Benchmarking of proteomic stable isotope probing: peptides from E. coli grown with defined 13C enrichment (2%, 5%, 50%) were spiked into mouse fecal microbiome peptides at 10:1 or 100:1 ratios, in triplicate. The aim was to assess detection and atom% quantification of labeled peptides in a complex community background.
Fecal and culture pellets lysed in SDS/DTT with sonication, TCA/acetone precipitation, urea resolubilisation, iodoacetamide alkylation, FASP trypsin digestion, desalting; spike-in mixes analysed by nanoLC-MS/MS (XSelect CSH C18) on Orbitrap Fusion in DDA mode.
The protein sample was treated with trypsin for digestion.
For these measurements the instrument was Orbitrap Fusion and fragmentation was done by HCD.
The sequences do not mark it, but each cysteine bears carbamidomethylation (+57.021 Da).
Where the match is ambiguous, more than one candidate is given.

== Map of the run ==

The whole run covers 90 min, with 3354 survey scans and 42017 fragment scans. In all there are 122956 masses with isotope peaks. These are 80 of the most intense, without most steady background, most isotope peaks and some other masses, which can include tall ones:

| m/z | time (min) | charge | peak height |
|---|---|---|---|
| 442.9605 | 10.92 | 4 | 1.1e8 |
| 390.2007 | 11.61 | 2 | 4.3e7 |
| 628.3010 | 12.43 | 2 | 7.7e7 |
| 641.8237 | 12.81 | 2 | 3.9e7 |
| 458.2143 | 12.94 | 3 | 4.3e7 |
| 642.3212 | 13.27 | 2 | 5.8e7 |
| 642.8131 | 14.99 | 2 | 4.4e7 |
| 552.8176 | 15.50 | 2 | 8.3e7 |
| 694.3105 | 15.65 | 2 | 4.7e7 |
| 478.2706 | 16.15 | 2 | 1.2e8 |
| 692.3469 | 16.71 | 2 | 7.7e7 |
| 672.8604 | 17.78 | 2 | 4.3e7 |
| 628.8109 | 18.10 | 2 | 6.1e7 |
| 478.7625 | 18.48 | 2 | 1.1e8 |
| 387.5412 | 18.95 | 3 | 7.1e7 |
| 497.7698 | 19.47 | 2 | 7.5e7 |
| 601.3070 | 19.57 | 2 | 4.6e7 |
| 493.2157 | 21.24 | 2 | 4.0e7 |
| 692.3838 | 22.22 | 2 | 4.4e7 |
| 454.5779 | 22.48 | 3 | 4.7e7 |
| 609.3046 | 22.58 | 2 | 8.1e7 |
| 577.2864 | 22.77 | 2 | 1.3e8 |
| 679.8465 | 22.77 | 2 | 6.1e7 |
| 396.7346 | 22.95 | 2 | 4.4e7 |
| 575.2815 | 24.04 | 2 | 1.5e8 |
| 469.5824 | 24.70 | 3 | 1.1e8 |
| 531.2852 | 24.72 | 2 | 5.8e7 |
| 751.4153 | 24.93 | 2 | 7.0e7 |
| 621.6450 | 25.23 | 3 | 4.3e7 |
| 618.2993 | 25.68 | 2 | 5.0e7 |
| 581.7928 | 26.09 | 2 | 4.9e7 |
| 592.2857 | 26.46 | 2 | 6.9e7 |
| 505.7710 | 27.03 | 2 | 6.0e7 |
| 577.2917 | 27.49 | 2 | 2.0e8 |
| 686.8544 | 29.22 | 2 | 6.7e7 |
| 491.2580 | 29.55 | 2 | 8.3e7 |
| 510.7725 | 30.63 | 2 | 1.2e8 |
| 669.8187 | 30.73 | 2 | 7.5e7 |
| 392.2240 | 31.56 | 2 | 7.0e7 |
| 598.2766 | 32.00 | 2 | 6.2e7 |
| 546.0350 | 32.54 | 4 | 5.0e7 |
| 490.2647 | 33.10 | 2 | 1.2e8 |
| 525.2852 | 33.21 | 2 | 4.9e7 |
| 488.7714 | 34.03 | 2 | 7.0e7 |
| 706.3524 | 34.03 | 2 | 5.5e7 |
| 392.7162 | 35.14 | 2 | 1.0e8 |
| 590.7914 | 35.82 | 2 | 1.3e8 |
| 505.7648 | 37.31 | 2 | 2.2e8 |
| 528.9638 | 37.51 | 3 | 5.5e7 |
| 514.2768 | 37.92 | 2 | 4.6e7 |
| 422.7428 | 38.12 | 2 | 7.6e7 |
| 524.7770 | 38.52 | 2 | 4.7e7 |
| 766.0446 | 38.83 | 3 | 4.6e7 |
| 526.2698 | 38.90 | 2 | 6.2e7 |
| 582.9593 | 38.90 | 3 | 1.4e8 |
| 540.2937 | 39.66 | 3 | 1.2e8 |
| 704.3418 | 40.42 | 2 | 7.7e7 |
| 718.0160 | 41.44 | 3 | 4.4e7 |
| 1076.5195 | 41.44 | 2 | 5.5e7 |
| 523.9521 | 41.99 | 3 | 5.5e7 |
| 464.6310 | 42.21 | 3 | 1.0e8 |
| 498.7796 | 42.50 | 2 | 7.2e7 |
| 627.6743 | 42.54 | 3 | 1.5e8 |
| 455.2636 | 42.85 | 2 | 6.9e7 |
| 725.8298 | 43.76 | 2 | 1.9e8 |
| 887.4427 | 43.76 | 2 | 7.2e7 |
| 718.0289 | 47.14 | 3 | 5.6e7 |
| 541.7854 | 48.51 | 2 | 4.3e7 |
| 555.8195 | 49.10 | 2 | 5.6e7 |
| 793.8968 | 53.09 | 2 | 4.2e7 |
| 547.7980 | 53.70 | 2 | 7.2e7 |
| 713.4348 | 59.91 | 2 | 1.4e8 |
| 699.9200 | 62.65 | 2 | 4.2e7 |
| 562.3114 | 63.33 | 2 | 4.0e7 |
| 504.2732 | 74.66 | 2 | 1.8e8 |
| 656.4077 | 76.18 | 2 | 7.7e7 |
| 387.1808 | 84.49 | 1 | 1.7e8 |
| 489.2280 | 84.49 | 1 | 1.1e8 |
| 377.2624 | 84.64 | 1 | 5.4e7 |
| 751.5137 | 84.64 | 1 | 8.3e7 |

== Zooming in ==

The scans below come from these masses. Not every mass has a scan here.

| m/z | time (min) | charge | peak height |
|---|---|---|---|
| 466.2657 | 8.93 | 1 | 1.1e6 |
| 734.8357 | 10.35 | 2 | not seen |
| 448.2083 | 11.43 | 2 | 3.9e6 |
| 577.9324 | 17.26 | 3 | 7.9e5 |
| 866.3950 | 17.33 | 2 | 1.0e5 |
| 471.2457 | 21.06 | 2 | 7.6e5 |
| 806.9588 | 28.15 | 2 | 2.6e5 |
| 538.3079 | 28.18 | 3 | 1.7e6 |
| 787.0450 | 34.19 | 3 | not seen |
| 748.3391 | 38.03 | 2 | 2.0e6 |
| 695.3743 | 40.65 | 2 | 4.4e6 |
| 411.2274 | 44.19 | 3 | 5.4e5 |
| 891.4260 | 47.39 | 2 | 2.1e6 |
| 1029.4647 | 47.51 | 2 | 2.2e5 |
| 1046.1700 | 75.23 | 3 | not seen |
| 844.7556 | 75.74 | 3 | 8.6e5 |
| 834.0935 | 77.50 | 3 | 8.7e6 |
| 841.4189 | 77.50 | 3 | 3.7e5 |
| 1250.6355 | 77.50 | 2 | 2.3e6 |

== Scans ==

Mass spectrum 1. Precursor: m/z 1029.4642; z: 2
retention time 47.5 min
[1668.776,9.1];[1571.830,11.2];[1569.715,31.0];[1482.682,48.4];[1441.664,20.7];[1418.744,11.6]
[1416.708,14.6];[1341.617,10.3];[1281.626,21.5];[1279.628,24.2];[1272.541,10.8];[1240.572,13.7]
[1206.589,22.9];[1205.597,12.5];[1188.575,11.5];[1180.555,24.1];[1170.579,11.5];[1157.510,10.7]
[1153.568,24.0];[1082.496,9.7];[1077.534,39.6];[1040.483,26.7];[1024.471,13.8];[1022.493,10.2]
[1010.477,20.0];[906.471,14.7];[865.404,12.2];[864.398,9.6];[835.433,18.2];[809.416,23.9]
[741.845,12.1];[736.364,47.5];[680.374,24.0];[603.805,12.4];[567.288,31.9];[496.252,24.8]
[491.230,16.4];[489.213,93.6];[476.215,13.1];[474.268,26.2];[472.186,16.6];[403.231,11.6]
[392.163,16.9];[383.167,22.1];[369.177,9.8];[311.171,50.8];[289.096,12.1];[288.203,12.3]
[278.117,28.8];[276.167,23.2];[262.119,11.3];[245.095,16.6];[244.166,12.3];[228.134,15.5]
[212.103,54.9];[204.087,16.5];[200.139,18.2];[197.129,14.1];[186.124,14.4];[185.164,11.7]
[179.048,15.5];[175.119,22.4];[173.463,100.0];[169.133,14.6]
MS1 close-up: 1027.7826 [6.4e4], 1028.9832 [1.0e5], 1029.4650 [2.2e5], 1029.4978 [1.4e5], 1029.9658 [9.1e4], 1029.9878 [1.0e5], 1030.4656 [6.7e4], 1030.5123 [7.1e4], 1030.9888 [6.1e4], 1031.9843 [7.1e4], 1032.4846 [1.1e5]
Possible peptides:
1) SASHIALECALQCQPNVC	99%
Assignments: 179.048 = y1, 278.117 = y2, 311.171 = internal PNV, 383.167 = b4, 392.163 = y3, 472.186 = y4-NH3, 489.213 = y4, 496.252 = b5, 567.288 = b6, 680.374 = b7, 809.416 = b8, 1040.483 = b10, 1153.568 = b11, 1281.626 = b12, 1441.664 = b13, 1569.715 = b14

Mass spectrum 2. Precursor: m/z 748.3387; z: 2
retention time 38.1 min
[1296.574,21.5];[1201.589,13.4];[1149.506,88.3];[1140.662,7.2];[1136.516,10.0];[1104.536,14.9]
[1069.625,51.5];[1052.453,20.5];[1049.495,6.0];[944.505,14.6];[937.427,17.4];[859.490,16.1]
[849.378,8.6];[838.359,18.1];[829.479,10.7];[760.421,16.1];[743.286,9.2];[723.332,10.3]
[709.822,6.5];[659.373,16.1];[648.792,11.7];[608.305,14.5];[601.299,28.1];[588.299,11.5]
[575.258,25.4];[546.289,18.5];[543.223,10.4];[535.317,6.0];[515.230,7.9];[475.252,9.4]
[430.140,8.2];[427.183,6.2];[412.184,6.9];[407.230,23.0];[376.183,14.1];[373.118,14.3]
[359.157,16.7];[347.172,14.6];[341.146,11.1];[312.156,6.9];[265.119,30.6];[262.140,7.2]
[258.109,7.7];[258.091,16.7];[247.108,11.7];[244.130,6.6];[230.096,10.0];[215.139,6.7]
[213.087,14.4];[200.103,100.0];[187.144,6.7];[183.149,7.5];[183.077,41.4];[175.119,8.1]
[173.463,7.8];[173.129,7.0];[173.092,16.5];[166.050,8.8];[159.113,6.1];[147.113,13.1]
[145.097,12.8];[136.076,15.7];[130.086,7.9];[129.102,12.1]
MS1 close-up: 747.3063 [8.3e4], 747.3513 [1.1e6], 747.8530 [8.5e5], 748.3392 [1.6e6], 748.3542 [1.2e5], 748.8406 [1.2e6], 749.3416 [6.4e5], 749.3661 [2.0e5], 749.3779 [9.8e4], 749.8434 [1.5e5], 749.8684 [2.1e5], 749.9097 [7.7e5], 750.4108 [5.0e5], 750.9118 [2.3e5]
Possible peptides:
1) SVTADELECVTDR isolated at M+1	35%
2) something else	65%
Assignments: 159.113 = a2, 175.119 = y1

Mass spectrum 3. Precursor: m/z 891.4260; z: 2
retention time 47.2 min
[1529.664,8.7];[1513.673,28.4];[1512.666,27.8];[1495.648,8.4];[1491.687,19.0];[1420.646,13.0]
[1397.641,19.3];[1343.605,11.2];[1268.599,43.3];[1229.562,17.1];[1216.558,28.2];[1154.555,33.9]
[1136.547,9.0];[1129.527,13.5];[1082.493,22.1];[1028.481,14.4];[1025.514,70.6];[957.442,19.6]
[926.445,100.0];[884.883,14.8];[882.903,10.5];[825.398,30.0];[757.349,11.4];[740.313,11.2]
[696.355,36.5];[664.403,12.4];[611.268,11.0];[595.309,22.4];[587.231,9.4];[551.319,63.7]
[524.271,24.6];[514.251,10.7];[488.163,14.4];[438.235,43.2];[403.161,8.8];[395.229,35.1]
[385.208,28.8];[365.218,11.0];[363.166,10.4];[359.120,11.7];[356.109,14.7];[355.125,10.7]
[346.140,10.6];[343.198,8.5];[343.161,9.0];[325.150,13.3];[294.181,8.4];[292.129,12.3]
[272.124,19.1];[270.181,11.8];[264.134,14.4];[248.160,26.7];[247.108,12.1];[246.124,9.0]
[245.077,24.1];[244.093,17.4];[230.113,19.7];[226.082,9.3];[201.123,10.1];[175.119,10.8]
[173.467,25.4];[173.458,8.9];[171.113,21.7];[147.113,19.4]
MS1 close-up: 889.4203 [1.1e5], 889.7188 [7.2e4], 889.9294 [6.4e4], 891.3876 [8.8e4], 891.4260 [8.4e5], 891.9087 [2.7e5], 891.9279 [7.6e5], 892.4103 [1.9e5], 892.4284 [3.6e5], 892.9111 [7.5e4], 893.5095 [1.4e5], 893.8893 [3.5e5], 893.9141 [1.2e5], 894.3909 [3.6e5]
Possible peptides:
1) LGVDENEVTETAEFTK	99%
Assignments: 147.113 = y1, 171.113 = b2, 201.123 = internal VT, 226.082 = internal EN-H2O, 244.093 = internal EN, 245.077 = internal DE, 248.160 = y2, 270.181 = b3, 272.124 = internal GVD, 325.150 = internal NEV-H2O, 343.161 = internal NEV, 359.120 = internal DEN, 385.208 = b4, 395.229 = y3, 488.163 = internal DENE, 514.251 = b5, 524.271 = y4, 595.309 = y5, 611.268 = b6-NH3, 696.355 = y6, 740.313 = b7-NH3, 825.398 = y7, 926.445 = y8, 1025.514 = y9, 1136.547 = y10-H2O, 1154.555 = y10, 1268.599 = y11, 1397.641 = y12, 1495.648 = y13-NH3, 1512.666 = y13, 1513.673 = y13 M+1
Apparently also in the isolation window: QYAGFSTAAESNAFYR [z=2] - 175.119 = y1, 292.129 = b2, 363.166 = b3, 957.442 = y8, 1028.481 = y9, 1129.527 = y10, 1216.558 = y11, 1420.646 = y13, 1491.687 = y14

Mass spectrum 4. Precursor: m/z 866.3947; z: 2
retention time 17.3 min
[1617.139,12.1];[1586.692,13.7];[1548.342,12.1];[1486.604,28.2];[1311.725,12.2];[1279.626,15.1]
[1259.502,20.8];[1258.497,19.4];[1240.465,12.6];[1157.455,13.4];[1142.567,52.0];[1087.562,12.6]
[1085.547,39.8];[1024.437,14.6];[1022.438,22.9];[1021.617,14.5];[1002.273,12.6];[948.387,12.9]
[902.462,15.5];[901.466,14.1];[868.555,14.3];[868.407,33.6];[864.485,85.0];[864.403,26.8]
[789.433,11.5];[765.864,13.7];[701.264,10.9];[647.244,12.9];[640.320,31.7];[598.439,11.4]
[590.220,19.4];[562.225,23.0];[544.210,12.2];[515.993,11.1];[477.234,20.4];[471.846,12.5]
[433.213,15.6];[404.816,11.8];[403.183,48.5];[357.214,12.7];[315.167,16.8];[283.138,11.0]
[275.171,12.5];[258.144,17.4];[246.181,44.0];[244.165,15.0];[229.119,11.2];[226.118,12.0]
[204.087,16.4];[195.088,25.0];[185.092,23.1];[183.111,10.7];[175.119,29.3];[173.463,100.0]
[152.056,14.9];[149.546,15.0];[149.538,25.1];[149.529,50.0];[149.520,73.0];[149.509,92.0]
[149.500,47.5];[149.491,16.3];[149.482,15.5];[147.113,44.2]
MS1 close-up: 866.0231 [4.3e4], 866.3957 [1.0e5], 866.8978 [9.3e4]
Possible peptides:
1) SDSYHGPSPNSEVEVK	90%
Assignments: 147.113 = y1, 246.181 = y2, 357.214 = y3-H2O, 562.225 = a5, 590.220 = b5, 640.320 = y12++, 647.244 = b6, 901.466 = y8, 902.462 = y8 M+1, 1085.547 = y10, 1142.567 = y11, 1258.497 = b12, 1259.502 = b12 M+1, 1279.626 = y12, 1486.604 = b14

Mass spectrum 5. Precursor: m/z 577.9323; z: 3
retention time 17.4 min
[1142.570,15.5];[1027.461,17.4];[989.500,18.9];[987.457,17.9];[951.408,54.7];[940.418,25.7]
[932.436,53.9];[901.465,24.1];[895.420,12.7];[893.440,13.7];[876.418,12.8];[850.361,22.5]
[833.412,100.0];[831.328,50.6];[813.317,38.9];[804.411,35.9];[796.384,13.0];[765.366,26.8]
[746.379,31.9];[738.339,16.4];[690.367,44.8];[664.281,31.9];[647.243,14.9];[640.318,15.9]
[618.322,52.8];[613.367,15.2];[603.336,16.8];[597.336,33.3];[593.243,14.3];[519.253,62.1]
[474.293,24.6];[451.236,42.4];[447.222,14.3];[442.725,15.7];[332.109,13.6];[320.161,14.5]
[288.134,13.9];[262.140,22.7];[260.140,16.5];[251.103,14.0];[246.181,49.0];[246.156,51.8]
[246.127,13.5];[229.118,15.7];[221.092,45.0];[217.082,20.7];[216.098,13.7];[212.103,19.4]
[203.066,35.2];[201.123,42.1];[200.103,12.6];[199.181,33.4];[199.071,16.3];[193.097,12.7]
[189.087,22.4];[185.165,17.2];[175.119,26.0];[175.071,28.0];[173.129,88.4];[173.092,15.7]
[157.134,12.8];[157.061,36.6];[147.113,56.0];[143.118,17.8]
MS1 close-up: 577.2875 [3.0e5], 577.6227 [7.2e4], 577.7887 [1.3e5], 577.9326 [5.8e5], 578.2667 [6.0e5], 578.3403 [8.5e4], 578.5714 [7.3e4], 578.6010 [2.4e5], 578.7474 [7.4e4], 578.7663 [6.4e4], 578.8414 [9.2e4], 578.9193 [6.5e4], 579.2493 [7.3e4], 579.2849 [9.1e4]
The same neutral mass as scan 4, at another charge and at about the same time. Shared peaks include that scan's b6, y1, y2, y8, y11 and y12++.
Possible peptides:
1) SDSYHGPSPNSEVEVK	99%
Assignments: 147.113 = y1, 175.071 = a2, 203.066 = b2, 246.181 = y2, 442.725 = y8-NH3++, 451.236 = y8++, 474.293 = y4, 603.336 = y5, 640.318 = y12++, 647.243 = b6, 690.367 = y6, 765.366 = y14++, 804.411 = y7, 813.317 = b8-H2O, 831.328 = b8, 901.465 = y8, 1142.570 = y11

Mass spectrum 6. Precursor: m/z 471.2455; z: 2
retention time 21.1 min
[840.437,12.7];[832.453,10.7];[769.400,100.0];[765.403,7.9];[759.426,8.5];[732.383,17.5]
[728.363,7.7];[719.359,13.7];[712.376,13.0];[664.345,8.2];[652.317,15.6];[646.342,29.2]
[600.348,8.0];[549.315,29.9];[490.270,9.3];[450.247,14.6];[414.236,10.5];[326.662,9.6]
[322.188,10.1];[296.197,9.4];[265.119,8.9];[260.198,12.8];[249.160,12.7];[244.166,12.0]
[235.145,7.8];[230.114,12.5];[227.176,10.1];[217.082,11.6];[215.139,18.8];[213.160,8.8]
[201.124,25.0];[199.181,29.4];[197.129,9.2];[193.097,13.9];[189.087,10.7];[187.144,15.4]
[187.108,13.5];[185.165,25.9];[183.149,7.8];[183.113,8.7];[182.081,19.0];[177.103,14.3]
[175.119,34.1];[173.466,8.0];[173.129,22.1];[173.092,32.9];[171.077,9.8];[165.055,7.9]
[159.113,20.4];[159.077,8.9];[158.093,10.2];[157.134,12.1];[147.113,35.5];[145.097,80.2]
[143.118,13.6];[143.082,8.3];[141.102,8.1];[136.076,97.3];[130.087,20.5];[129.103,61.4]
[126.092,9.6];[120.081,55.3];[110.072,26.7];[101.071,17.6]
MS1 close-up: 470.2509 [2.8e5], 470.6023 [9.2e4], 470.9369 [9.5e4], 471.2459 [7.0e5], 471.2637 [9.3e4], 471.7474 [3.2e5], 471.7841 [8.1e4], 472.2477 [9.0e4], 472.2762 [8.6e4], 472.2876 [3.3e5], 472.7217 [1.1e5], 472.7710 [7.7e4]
Possible peptides:
1) TAGYVQFR	99%
Assignments: 101.071 = immonium Q, 120.081 = immonium F, 136.076 = immonium Y, 145.097 = a2, 158.093 = y1-NH3, 173.092 = b2, 175.119 = y1, 230.114 = b3, 322.188 = y2, 450.247 = y3, 549.315 = y4, 712.376 = y5, 769.400 = y6, 840.437 = y7

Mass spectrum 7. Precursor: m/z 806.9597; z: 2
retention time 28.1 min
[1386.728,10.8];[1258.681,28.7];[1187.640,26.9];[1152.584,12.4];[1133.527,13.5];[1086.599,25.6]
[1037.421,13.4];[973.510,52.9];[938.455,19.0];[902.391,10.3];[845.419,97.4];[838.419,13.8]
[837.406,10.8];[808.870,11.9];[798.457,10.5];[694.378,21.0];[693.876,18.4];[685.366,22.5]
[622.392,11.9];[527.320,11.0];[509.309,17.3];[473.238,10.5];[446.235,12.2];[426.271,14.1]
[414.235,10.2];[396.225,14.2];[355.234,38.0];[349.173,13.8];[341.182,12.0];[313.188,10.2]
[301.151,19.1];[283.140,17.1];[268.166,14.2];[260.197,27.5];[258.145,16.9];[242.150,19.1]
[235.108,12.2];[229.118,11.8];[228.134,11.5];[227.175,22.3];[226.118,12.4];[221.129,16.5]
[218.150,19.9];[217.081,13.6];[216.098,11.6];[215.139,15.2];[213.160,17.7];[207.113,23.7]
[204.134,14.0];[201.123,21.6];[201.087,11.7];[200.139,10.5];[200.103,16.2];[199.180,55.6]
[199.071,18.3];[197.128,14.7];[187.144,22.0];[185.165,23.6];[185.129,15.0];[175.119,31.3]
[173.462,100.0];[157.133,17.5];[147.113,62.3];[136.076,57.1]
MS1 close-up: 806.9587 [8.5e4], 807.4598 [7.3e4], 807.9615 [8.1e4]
Possible peptides:
1) LIQATIKPCEQALK	99%
Assignments: 147.113 = y1, 199.180 = a2, 227.175 = b2, 260.197 = y2, 283.140 = internal QAT-H2O, 301.151 = internal QAT, 313.188 = internal IQA, 355.234 = b3, 414.235 = internal IQAT, 426.271 = b4, 509.309 = b5-H2O, 527.320 = b5, 622.392 = b6-H2O, 685.366 = y12-NH3++, 693.876 = y12++, 694.378 = y12++ M+1, 845.419 = y7, 973.510 = y8, 1086.599 = y9, 1187.640 = y10, 1258.681 = y11, 1386.728 = y12

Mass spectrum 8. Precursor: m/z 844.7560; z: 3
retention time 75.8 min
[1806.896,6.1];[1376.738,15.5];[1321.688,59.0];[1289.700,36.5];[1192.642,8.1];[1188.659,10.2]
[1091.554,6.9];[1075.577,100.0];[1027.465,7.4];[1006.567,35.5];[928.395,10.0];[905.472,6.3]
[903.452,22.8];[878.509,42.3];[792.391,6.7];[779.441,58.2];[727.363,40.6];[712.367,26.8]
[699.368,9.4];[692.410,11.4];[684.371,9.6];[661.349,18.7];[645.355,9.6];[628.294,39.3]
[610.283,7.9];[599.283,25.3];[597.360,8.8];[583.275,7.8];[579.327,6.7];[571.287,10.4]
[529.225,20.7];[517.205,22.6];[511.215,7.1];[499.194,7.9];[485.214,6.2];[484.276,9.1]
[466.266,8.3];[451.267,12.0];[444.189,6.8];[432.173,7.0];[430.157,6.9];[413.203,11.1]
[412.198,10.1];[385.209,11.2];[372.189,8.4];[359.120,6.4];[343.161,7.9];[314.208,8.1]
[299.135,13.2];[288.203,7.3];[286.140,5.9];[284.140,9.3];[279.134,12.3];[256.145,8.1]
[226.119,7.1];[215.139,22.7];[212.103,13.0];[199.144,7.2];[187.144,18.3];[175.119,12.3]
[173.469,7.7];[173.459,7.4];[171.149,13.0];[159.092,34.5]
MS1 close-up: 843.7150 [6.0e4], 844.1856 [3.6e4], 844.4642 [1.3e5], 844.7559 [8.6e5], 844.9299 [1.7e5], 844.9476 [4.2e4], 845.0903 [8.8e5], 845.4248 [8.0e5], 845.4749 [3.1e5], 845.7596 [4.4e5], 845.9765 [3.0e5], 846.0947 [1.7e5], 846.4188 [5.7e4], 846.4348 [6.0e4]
Possible peptides:
1) VVGGEDAVPNSW[Dioxidation]PWQVSLQYLR	70%
2) VVGGEDAVPNSWPW[Dioxidation]QVSLQYLR	15%
3) something else	15%
The peaks do not settle the modification site.
Assignments (first sequence): 159.092 = immonium W, 171.149 = a2, 175.119 = y1, 199.144 = b2, 286.140 = internal DAV, 288.203 = y2, 299.135 = internal PNS, 343.161 = internal VGGE, 359.120 = internal GGED, 412.198 = internal PWQ, 451.267 = y3, 517.205 = internal PNSW[Dioxidation], 579.327 = y4, 610.283 = b7-H2O, 628.294 = b7, 645.355 = y10++, 692.410 = y5, 699.368 = a8, 727.363 = b8, 779.441 = y6, 878.509 = y7, 903.452 = y14++, 1006.567 = y8, 1192.642 = y9, 1289.700 = y10

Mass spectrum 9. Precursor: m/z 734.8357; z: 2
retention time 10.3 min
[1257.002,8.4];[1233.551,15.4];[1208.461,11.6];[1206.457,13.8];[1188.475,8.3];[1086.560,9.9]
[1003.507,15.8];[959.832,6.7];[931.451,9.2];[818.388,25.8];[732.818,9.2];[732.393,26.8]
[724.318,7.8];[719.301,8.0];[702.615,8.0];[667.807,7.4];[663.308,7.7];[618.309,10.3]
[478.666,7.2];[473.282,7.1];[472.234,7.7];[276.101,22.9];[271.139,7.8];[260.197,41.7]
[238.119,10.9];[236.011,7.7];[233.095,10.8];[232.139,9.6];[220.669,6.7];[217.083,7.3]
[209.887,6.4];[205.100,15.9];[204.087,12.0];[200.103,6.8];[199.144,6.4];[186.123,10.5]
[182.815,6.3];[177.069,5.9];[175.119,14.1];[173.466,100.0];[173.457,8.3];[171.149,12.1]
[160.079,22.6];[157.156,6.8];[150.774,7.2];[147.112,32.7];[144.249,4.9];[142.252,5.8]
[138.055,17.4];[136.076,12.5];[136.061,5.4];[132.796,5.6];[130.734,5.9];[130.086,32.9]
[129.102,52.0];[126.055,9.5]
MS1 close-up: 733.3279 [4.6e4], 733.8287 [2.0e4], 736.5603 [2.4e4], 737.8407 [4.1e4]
Possible peptides:
1) MTDDGKAENEDLK isolated at M+3	99%
Assignments: 129.102 = y1-H2O, 130.086 = y1-NH3, 147.112 = y1, 205.100 = a2, 233.095 = b2, 260.197 = y2, 618.309 = y5, 667.807 = y12++, 719.301 = b7, 724.318 = precursor-H2O++, 818.388 = y7, 1003.507 = y9, 1206.457 = b11, 1233.551 = y11

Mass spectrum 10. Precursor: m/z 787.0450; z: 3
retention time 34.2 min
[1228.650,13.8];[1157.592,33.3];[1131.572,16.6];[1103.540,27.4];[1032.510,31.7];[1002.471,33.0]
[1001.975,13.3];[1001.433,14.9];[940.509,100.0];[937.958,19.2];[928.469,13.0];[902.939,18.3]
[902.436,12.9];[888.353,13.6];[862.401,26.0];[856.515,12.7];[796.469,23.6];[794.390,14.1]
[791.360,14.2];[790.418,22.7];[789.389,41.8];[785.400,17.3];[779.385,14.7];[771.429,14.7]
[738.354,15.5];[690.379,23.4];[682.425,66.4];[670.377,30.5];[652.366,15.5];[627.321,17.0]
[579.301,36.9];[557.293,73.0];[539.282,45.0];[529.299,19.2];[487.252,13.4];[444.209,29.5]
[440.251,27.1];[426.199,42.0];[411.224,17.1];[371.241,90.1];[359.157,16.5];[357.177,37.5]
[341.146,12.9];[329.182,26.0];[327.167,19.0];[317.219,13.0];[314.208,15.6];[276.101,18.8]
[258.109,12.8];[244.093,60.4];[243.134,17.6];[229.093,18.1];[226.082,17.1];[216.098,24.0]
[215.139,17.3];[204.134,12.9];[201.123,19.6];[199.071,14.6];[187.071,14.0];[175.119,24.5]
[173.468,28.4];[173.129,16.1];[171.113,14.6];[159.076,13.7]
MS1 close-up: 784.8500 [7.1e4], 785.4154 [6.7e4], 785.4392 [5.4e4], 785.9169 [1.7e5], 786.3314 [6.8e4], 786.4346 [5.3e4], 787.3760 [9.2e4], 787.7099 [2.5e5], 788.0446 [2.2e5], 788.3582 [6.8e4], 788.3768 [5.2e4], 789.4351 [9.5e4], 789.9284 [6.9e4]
Possible peptides:
1) DAGIEASQIGYVNAHGTSTPAGDK	60%
2) something else	40%
Assignments: 159.076 = a2, 187.071 = b2, 216.098 = a3, 226.082 = b3-H2O, 244.093 = b3, 329.182 = a4, 357.177 = b4, 487.252 = y5, 794.390 = y16++, 1001.975 = y20++

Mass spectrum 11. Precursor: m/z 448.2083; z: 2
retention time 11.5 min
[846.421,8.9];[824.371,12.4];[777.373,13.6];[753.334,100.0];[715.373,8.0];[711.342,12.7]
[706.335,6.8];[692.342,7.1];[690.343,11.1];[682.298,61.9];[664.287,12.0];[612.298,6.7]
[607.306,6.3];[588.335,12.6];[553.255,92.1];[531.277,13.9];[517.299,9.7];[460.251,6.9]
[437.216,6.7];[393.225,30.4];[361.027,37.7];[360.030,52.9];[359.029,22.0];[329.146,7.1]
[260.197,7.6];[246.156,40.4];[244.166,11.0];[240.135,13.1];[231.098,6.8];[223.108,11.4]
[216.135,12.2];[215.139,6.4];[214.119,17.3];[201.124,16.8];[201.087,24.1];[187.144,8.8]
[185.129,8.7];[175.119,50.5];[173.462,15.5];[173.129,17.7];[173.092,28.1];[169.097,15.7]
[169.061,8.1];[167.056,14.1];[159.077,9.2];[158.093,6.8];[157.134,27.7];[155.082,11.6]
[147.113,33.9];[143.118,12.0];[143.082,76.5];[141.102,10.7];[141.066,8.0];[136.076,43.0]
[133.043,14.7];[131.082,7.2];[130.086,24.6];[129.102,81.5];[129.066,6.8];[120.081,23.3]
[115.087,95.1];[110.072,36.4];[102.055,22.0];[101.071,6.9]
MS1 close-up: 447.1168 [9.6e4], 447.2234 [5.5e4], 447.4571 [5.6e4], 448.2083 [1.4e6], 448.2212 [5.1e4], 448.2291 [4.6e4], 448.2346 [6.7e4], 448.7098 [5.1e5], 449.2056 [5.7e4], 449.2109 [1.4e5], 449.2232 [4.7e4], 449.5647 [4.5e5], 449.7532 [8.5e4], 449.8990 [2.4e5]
Possible peptides:
1) AAAECFAR	99%
Assignments: 102.055 = immonium E, 115.087 = a2, 120.081 = immonium F, 133.043 = immonium C(cam), 143.082 = b2, 158.093 = y1-NH3, 173.092 = internal AE-CO, 175.119 = y1, 201.087 = internal AE, 214.119 = b3, 246.156 = y2, 393.225 = y3, 553.255 = y4, 664.287 = y5-H2O, 682.298 = y5, 753.334 = y6, 824.371 = y7

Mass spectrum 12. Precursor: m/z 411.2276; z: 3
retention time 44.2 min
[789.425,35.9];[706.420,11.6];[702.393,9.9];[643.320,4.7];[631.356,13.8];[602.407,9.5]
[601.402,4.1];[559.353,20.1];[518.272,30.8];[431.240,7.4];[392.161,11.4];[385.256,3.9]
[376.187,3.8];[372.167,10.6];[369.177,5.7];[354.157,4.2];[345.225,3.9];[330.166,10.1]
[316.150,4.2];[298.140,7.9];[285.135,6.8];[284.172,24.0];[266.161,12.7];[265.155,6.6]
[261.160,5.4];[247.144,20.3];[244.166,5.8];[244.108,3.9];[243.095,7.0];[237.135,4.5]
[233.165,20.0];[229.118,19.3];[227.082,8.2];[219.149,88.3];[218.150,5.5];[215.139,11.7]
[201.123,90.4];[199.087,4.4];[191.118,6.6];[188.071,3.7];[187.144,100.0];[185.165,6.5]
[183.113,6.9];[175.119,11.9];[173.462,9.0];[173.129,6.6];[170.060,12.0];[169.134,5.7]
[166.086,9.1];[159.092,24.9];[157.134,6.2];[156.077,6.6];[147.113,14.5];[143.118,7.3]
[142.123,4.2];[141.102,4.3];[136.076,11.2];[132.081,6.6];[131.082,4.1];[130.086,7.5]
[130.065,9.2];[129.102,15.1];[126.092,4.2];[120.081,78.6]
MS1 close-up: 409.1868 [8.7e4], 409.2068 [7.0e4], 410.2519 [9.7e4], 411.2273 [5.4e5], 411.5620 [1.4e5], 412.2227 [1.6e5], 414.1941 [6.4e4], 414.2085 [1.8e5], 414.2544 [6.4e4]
Possible peptides:
1) TLDISAISFHK	99%
Assignments: 120.081 = immonium F, 129.102 = y1-H2O, 130.086 = y1-NH3, 147.113 = y1, 187.144 = a2, 215.139 = b2, 266.161 = y2-H2O, 284.172 = y2, 298.140 = internal DIS-H2O, 316.150 = internal DIS, 330.166 = b3, 354.157 = internal SFH-H2O, 372.167 = internal SFH, 431.240 = y3, 518.272 = y4, 631.356 = y5, 702.393 = y6, 789.425 = y7

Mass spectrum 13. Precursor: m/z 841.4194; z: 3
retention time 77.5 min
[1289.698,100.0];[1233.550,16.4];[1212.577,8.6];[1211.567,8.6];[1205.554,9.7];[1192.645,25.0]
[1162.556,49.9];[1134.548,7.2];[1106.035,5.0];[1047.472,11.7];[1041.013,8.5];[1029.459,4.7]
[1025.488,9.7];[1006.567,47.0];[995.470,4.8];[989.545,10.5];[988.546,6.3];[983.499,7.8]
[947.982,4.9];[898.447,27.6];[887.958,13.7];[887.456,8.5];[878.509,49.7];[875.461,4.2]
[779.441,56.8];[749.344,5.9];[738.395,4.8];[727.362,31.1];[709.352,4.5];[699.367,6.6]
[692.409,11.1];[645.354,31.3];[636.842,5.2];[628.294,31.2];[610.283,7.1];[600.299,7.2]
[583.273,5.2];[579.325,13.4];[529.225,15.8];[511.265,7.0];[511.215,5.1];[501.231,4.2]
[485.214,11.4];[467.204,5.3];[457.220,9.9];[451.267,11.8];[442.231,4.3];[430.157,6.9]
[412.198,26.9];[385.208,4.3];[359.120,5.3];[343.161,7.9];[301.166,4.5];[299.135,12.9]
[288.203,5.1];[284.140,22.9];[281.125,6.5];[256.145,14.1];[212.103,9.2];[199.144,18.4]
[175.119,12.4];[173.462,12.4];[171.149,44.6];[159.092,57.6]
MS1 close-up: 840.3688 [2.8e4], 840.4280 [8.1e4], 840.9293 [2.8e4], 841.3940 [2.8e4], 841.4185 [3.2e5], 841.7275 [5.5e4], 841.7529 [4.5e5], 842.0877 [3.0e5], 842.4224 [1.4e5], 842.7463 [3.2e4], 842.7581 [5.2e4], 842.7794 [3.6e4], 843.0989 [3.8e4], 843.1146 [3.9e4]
Possible peptides: not identified

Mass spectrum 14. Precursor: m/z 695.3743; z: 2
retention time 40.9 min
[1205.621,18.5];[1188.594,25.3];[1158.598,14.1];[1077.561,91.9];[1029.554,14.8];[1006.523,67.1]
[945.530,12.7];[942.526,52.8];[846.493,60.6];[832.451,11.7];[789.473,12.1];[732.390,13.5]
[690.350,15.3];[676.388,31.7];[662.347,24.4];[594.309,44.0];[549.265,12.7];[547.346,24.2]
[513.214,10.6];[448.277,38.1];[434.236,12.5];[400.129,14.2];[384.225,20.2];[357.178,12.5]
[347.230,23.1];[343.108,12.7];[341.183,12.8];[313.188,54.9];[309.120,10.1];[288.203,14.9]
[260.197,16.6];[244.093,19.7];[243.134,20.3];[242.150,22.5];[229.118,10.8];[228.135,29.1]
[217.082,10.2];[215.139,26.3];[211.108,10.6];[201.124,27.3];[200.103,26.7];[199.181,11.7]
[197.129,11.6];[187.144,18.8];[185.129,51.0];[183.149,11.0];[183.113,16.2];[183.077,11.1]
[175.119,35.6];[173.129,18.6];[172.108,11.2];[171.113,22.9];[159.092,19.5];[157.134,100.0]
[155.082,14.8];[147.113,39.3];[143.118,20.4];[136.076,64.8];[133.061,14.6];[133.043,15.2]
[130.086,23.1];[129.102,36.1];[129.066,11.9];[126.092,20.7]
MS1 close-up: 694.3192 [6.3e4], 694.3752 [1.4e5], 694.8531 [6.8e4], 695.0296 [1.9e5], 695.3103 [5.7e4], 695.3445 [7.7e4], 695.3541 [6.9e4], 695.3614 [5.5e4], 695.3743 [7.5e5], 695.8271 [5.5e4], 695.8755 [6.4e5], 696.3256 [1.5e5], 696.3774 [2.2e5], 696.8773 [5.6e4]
Possible peptides:
1) ALQACGIEVTSIK	99%
Assignments: 129.102 = y1-H2O, 130.086 = y1-NH3, 133.043 = immonium C(cam), 143.118 = internal GI-CO, 147.113 = y1, 157.134 = a2, 171.113 = internal GI, 172.108 = internal QA-CO, 173.129 = internal VT-CO, 183.113 = internal VT-H2O, 185.129 = b2, 200.103 = internal QA, 201.124 = internal VT, 211.108 = internal EV-H2O, 215.139 = internal IE-CO, 229.118 = internal EV, 242.150 = internal LQ, 243.134 = internal IE, 260.197 = y2, 313.188 = b3, 347.230 = y3, 384.225 = b4, 448.277 = y4, 547.346 = y5, 594.309 = y11-H2O++, 676.388 = y6, 789.473 = y7, 846.493 = y8, 1006.523 = y9, 1077.561 = y10, 1188.594 = y11-NH3, 1205.621 = y11

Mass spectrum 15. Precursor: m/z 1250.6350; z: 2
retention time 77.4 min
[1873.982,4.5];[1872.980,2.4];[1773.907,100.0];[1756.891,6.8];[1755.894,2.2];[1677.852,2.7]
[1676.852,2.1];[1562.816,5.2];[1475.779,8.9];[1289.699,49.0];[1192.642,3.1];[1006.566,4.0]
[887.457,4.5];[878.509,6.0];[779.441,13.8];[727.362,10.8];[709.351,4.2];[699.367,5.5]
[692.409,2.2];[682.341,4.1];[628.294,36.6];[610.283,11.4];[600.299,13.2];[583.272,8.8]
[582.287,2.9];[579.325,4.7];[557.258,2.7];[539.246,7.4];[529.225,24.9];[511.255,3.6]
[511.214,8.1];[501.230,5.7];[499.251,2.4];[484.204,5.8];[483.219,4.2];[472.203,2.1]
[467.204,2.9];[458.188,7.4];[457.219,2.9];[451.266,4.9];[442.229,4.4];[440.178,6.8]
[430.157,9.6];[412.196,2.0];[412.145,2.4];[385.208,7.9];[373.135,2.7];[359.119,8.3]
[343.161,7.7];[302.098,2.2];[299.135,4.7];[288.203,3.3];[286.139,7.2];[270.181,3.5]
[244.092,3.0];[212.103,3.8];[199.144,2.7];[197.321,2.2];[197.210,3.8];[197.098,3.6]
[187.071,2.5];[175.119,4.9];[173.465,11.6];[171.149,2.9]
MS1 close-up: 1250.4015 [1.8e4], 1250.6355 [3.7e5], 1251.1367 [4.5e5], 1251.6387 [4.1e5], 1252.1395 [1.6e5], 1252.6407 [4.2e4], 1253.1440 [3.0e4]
Possible peptides:
1) VVGGEDAVPNSWPWQVSLQYLR	99%
Assignments: 171.149 = a2, 175.119 = y1, 187.071 = internal GE, 199.144 = b2, 212.103 = internal PN, 244.092 = internal GGE, 286.139 = internal DAV, 288.203 = y2, 299.135 = internal PNS, 302.098 = internal GED, 343.161 = internal VGGE, 359.119 = internal GGED, 373.135 = internal GEDA, 412.196 = internal PWQ, 442.229 = b5, 451.266 = y3, 539.246 = b6-H2O, 557.258 = b6, 579.325 = y4, 600.299 = a7, 610.283 = b7-H2O, 628.294 = b7, 692.409 = y5, 699.367 = a8, 709.351 = b8-H2O, 727.362 = b8, 779.441 = y6, 878.509 = y7, 887.457 = y14++, 1006.566 = y8, 1192.642 = y9, 1289.699 = y10, 1475.779 = y11, 1562.816 = y12, 1676.852 = y13, 1677.852 = y13 M+1, 1755.894 = y14-H2O, 1756.891 = y14-NH3, 1773.907 = y14, 1872.980 = y15, 1873.982 = y15 M+1

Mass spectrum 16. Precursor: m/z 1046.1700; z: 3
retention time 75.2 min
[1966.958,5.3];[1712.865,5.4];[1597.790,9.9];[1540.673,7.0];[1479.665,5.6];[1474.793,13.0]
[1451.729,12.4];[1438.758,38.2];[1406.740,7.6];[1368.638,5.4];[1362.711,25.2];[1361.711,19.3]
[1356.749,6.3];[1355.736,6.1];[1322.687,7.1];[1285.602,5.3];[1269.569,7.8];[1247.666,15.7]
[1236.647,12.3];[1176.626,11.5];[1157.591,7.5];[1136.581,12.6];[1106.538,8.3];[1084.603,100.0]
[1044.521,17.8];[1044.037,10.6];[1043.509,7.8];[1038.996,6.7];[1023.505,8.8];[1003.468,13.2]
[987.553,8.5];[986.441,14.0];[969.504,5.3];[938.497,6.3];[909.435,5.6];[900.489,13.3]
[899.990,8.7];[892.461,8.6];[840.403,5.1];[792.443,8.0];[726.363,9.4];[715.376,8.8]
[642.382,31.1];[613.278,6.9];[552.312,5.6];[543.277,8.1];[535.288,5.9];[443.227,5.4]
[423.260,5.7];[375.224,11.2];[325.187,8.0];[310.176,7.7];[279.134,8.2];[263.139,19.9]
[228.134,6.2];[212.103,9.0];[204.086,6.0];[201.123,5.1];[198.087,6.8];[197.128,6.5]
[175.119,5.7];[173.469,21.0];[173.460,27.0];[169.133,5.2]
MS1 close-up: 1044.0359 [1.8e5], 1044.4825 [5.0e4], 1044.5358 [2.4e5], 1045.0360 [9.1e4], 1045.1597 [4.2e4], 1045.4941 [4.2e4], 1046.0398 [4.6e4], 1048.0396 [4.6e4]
Possible peptides:
1) YPAYEILQQNGSDITEFEYVSHQIYK isolated at M+1	55%
2) something else	45%
Assignments: 310.176 = y2, 423.260 = y3, 1106.538 = b9, 1479.665 = b13

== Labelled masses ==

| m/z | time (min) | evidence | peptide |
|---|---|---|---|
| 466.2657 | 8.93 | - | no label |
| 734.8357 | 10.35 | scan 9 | MTDDGKAENEDLK isolated at M+3 |
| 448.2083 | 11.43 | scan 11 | AAAECFAR |
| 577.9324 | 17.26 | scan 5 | SDSYHGPSPNSEVEVK |
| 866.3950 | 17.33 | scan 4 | SDSYHGPSPNSEVEVK |
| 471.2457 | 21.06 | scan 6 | TAGYVQFR |
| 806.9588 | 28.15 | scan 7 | LIQATIKPCEQALK |
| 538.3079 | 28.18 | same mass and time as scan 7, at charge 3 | LIQATIKPCEQALK |
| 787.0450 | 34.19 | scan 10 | DAGIEASQIGYVNAHGTSTPAGDK (uncertain) |
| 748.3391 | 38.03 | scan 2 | SVTADELECVTDR isolated at M+1 (only a guess) |
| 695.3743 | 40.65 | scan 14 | ALQACGIEVTSIK |
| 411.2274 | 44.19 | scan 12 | TLDISAISFHK |
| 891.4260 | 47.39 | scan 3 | LGVDENEVTETAEFTK |
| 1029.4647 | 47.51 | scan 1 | SASHIALECALQCQPNVC |
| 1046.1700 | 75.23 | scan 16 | YPAYEILQQNGSDITEFEYVSHQIYK isolated at M+1 (uncertain) |
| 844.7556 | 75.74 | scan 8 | VVGGEDAVPNSW[Dioxidation]PWQVSLQYLR (uncertain) |
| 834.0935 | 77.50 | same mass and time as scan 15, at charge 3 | VVGGEDAVPNSWPWQVSLQYLR |
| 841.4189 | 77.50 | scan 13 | no label |
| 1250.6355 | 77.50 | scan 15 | VVGGEDAVPNSWPWQVSLQYLR |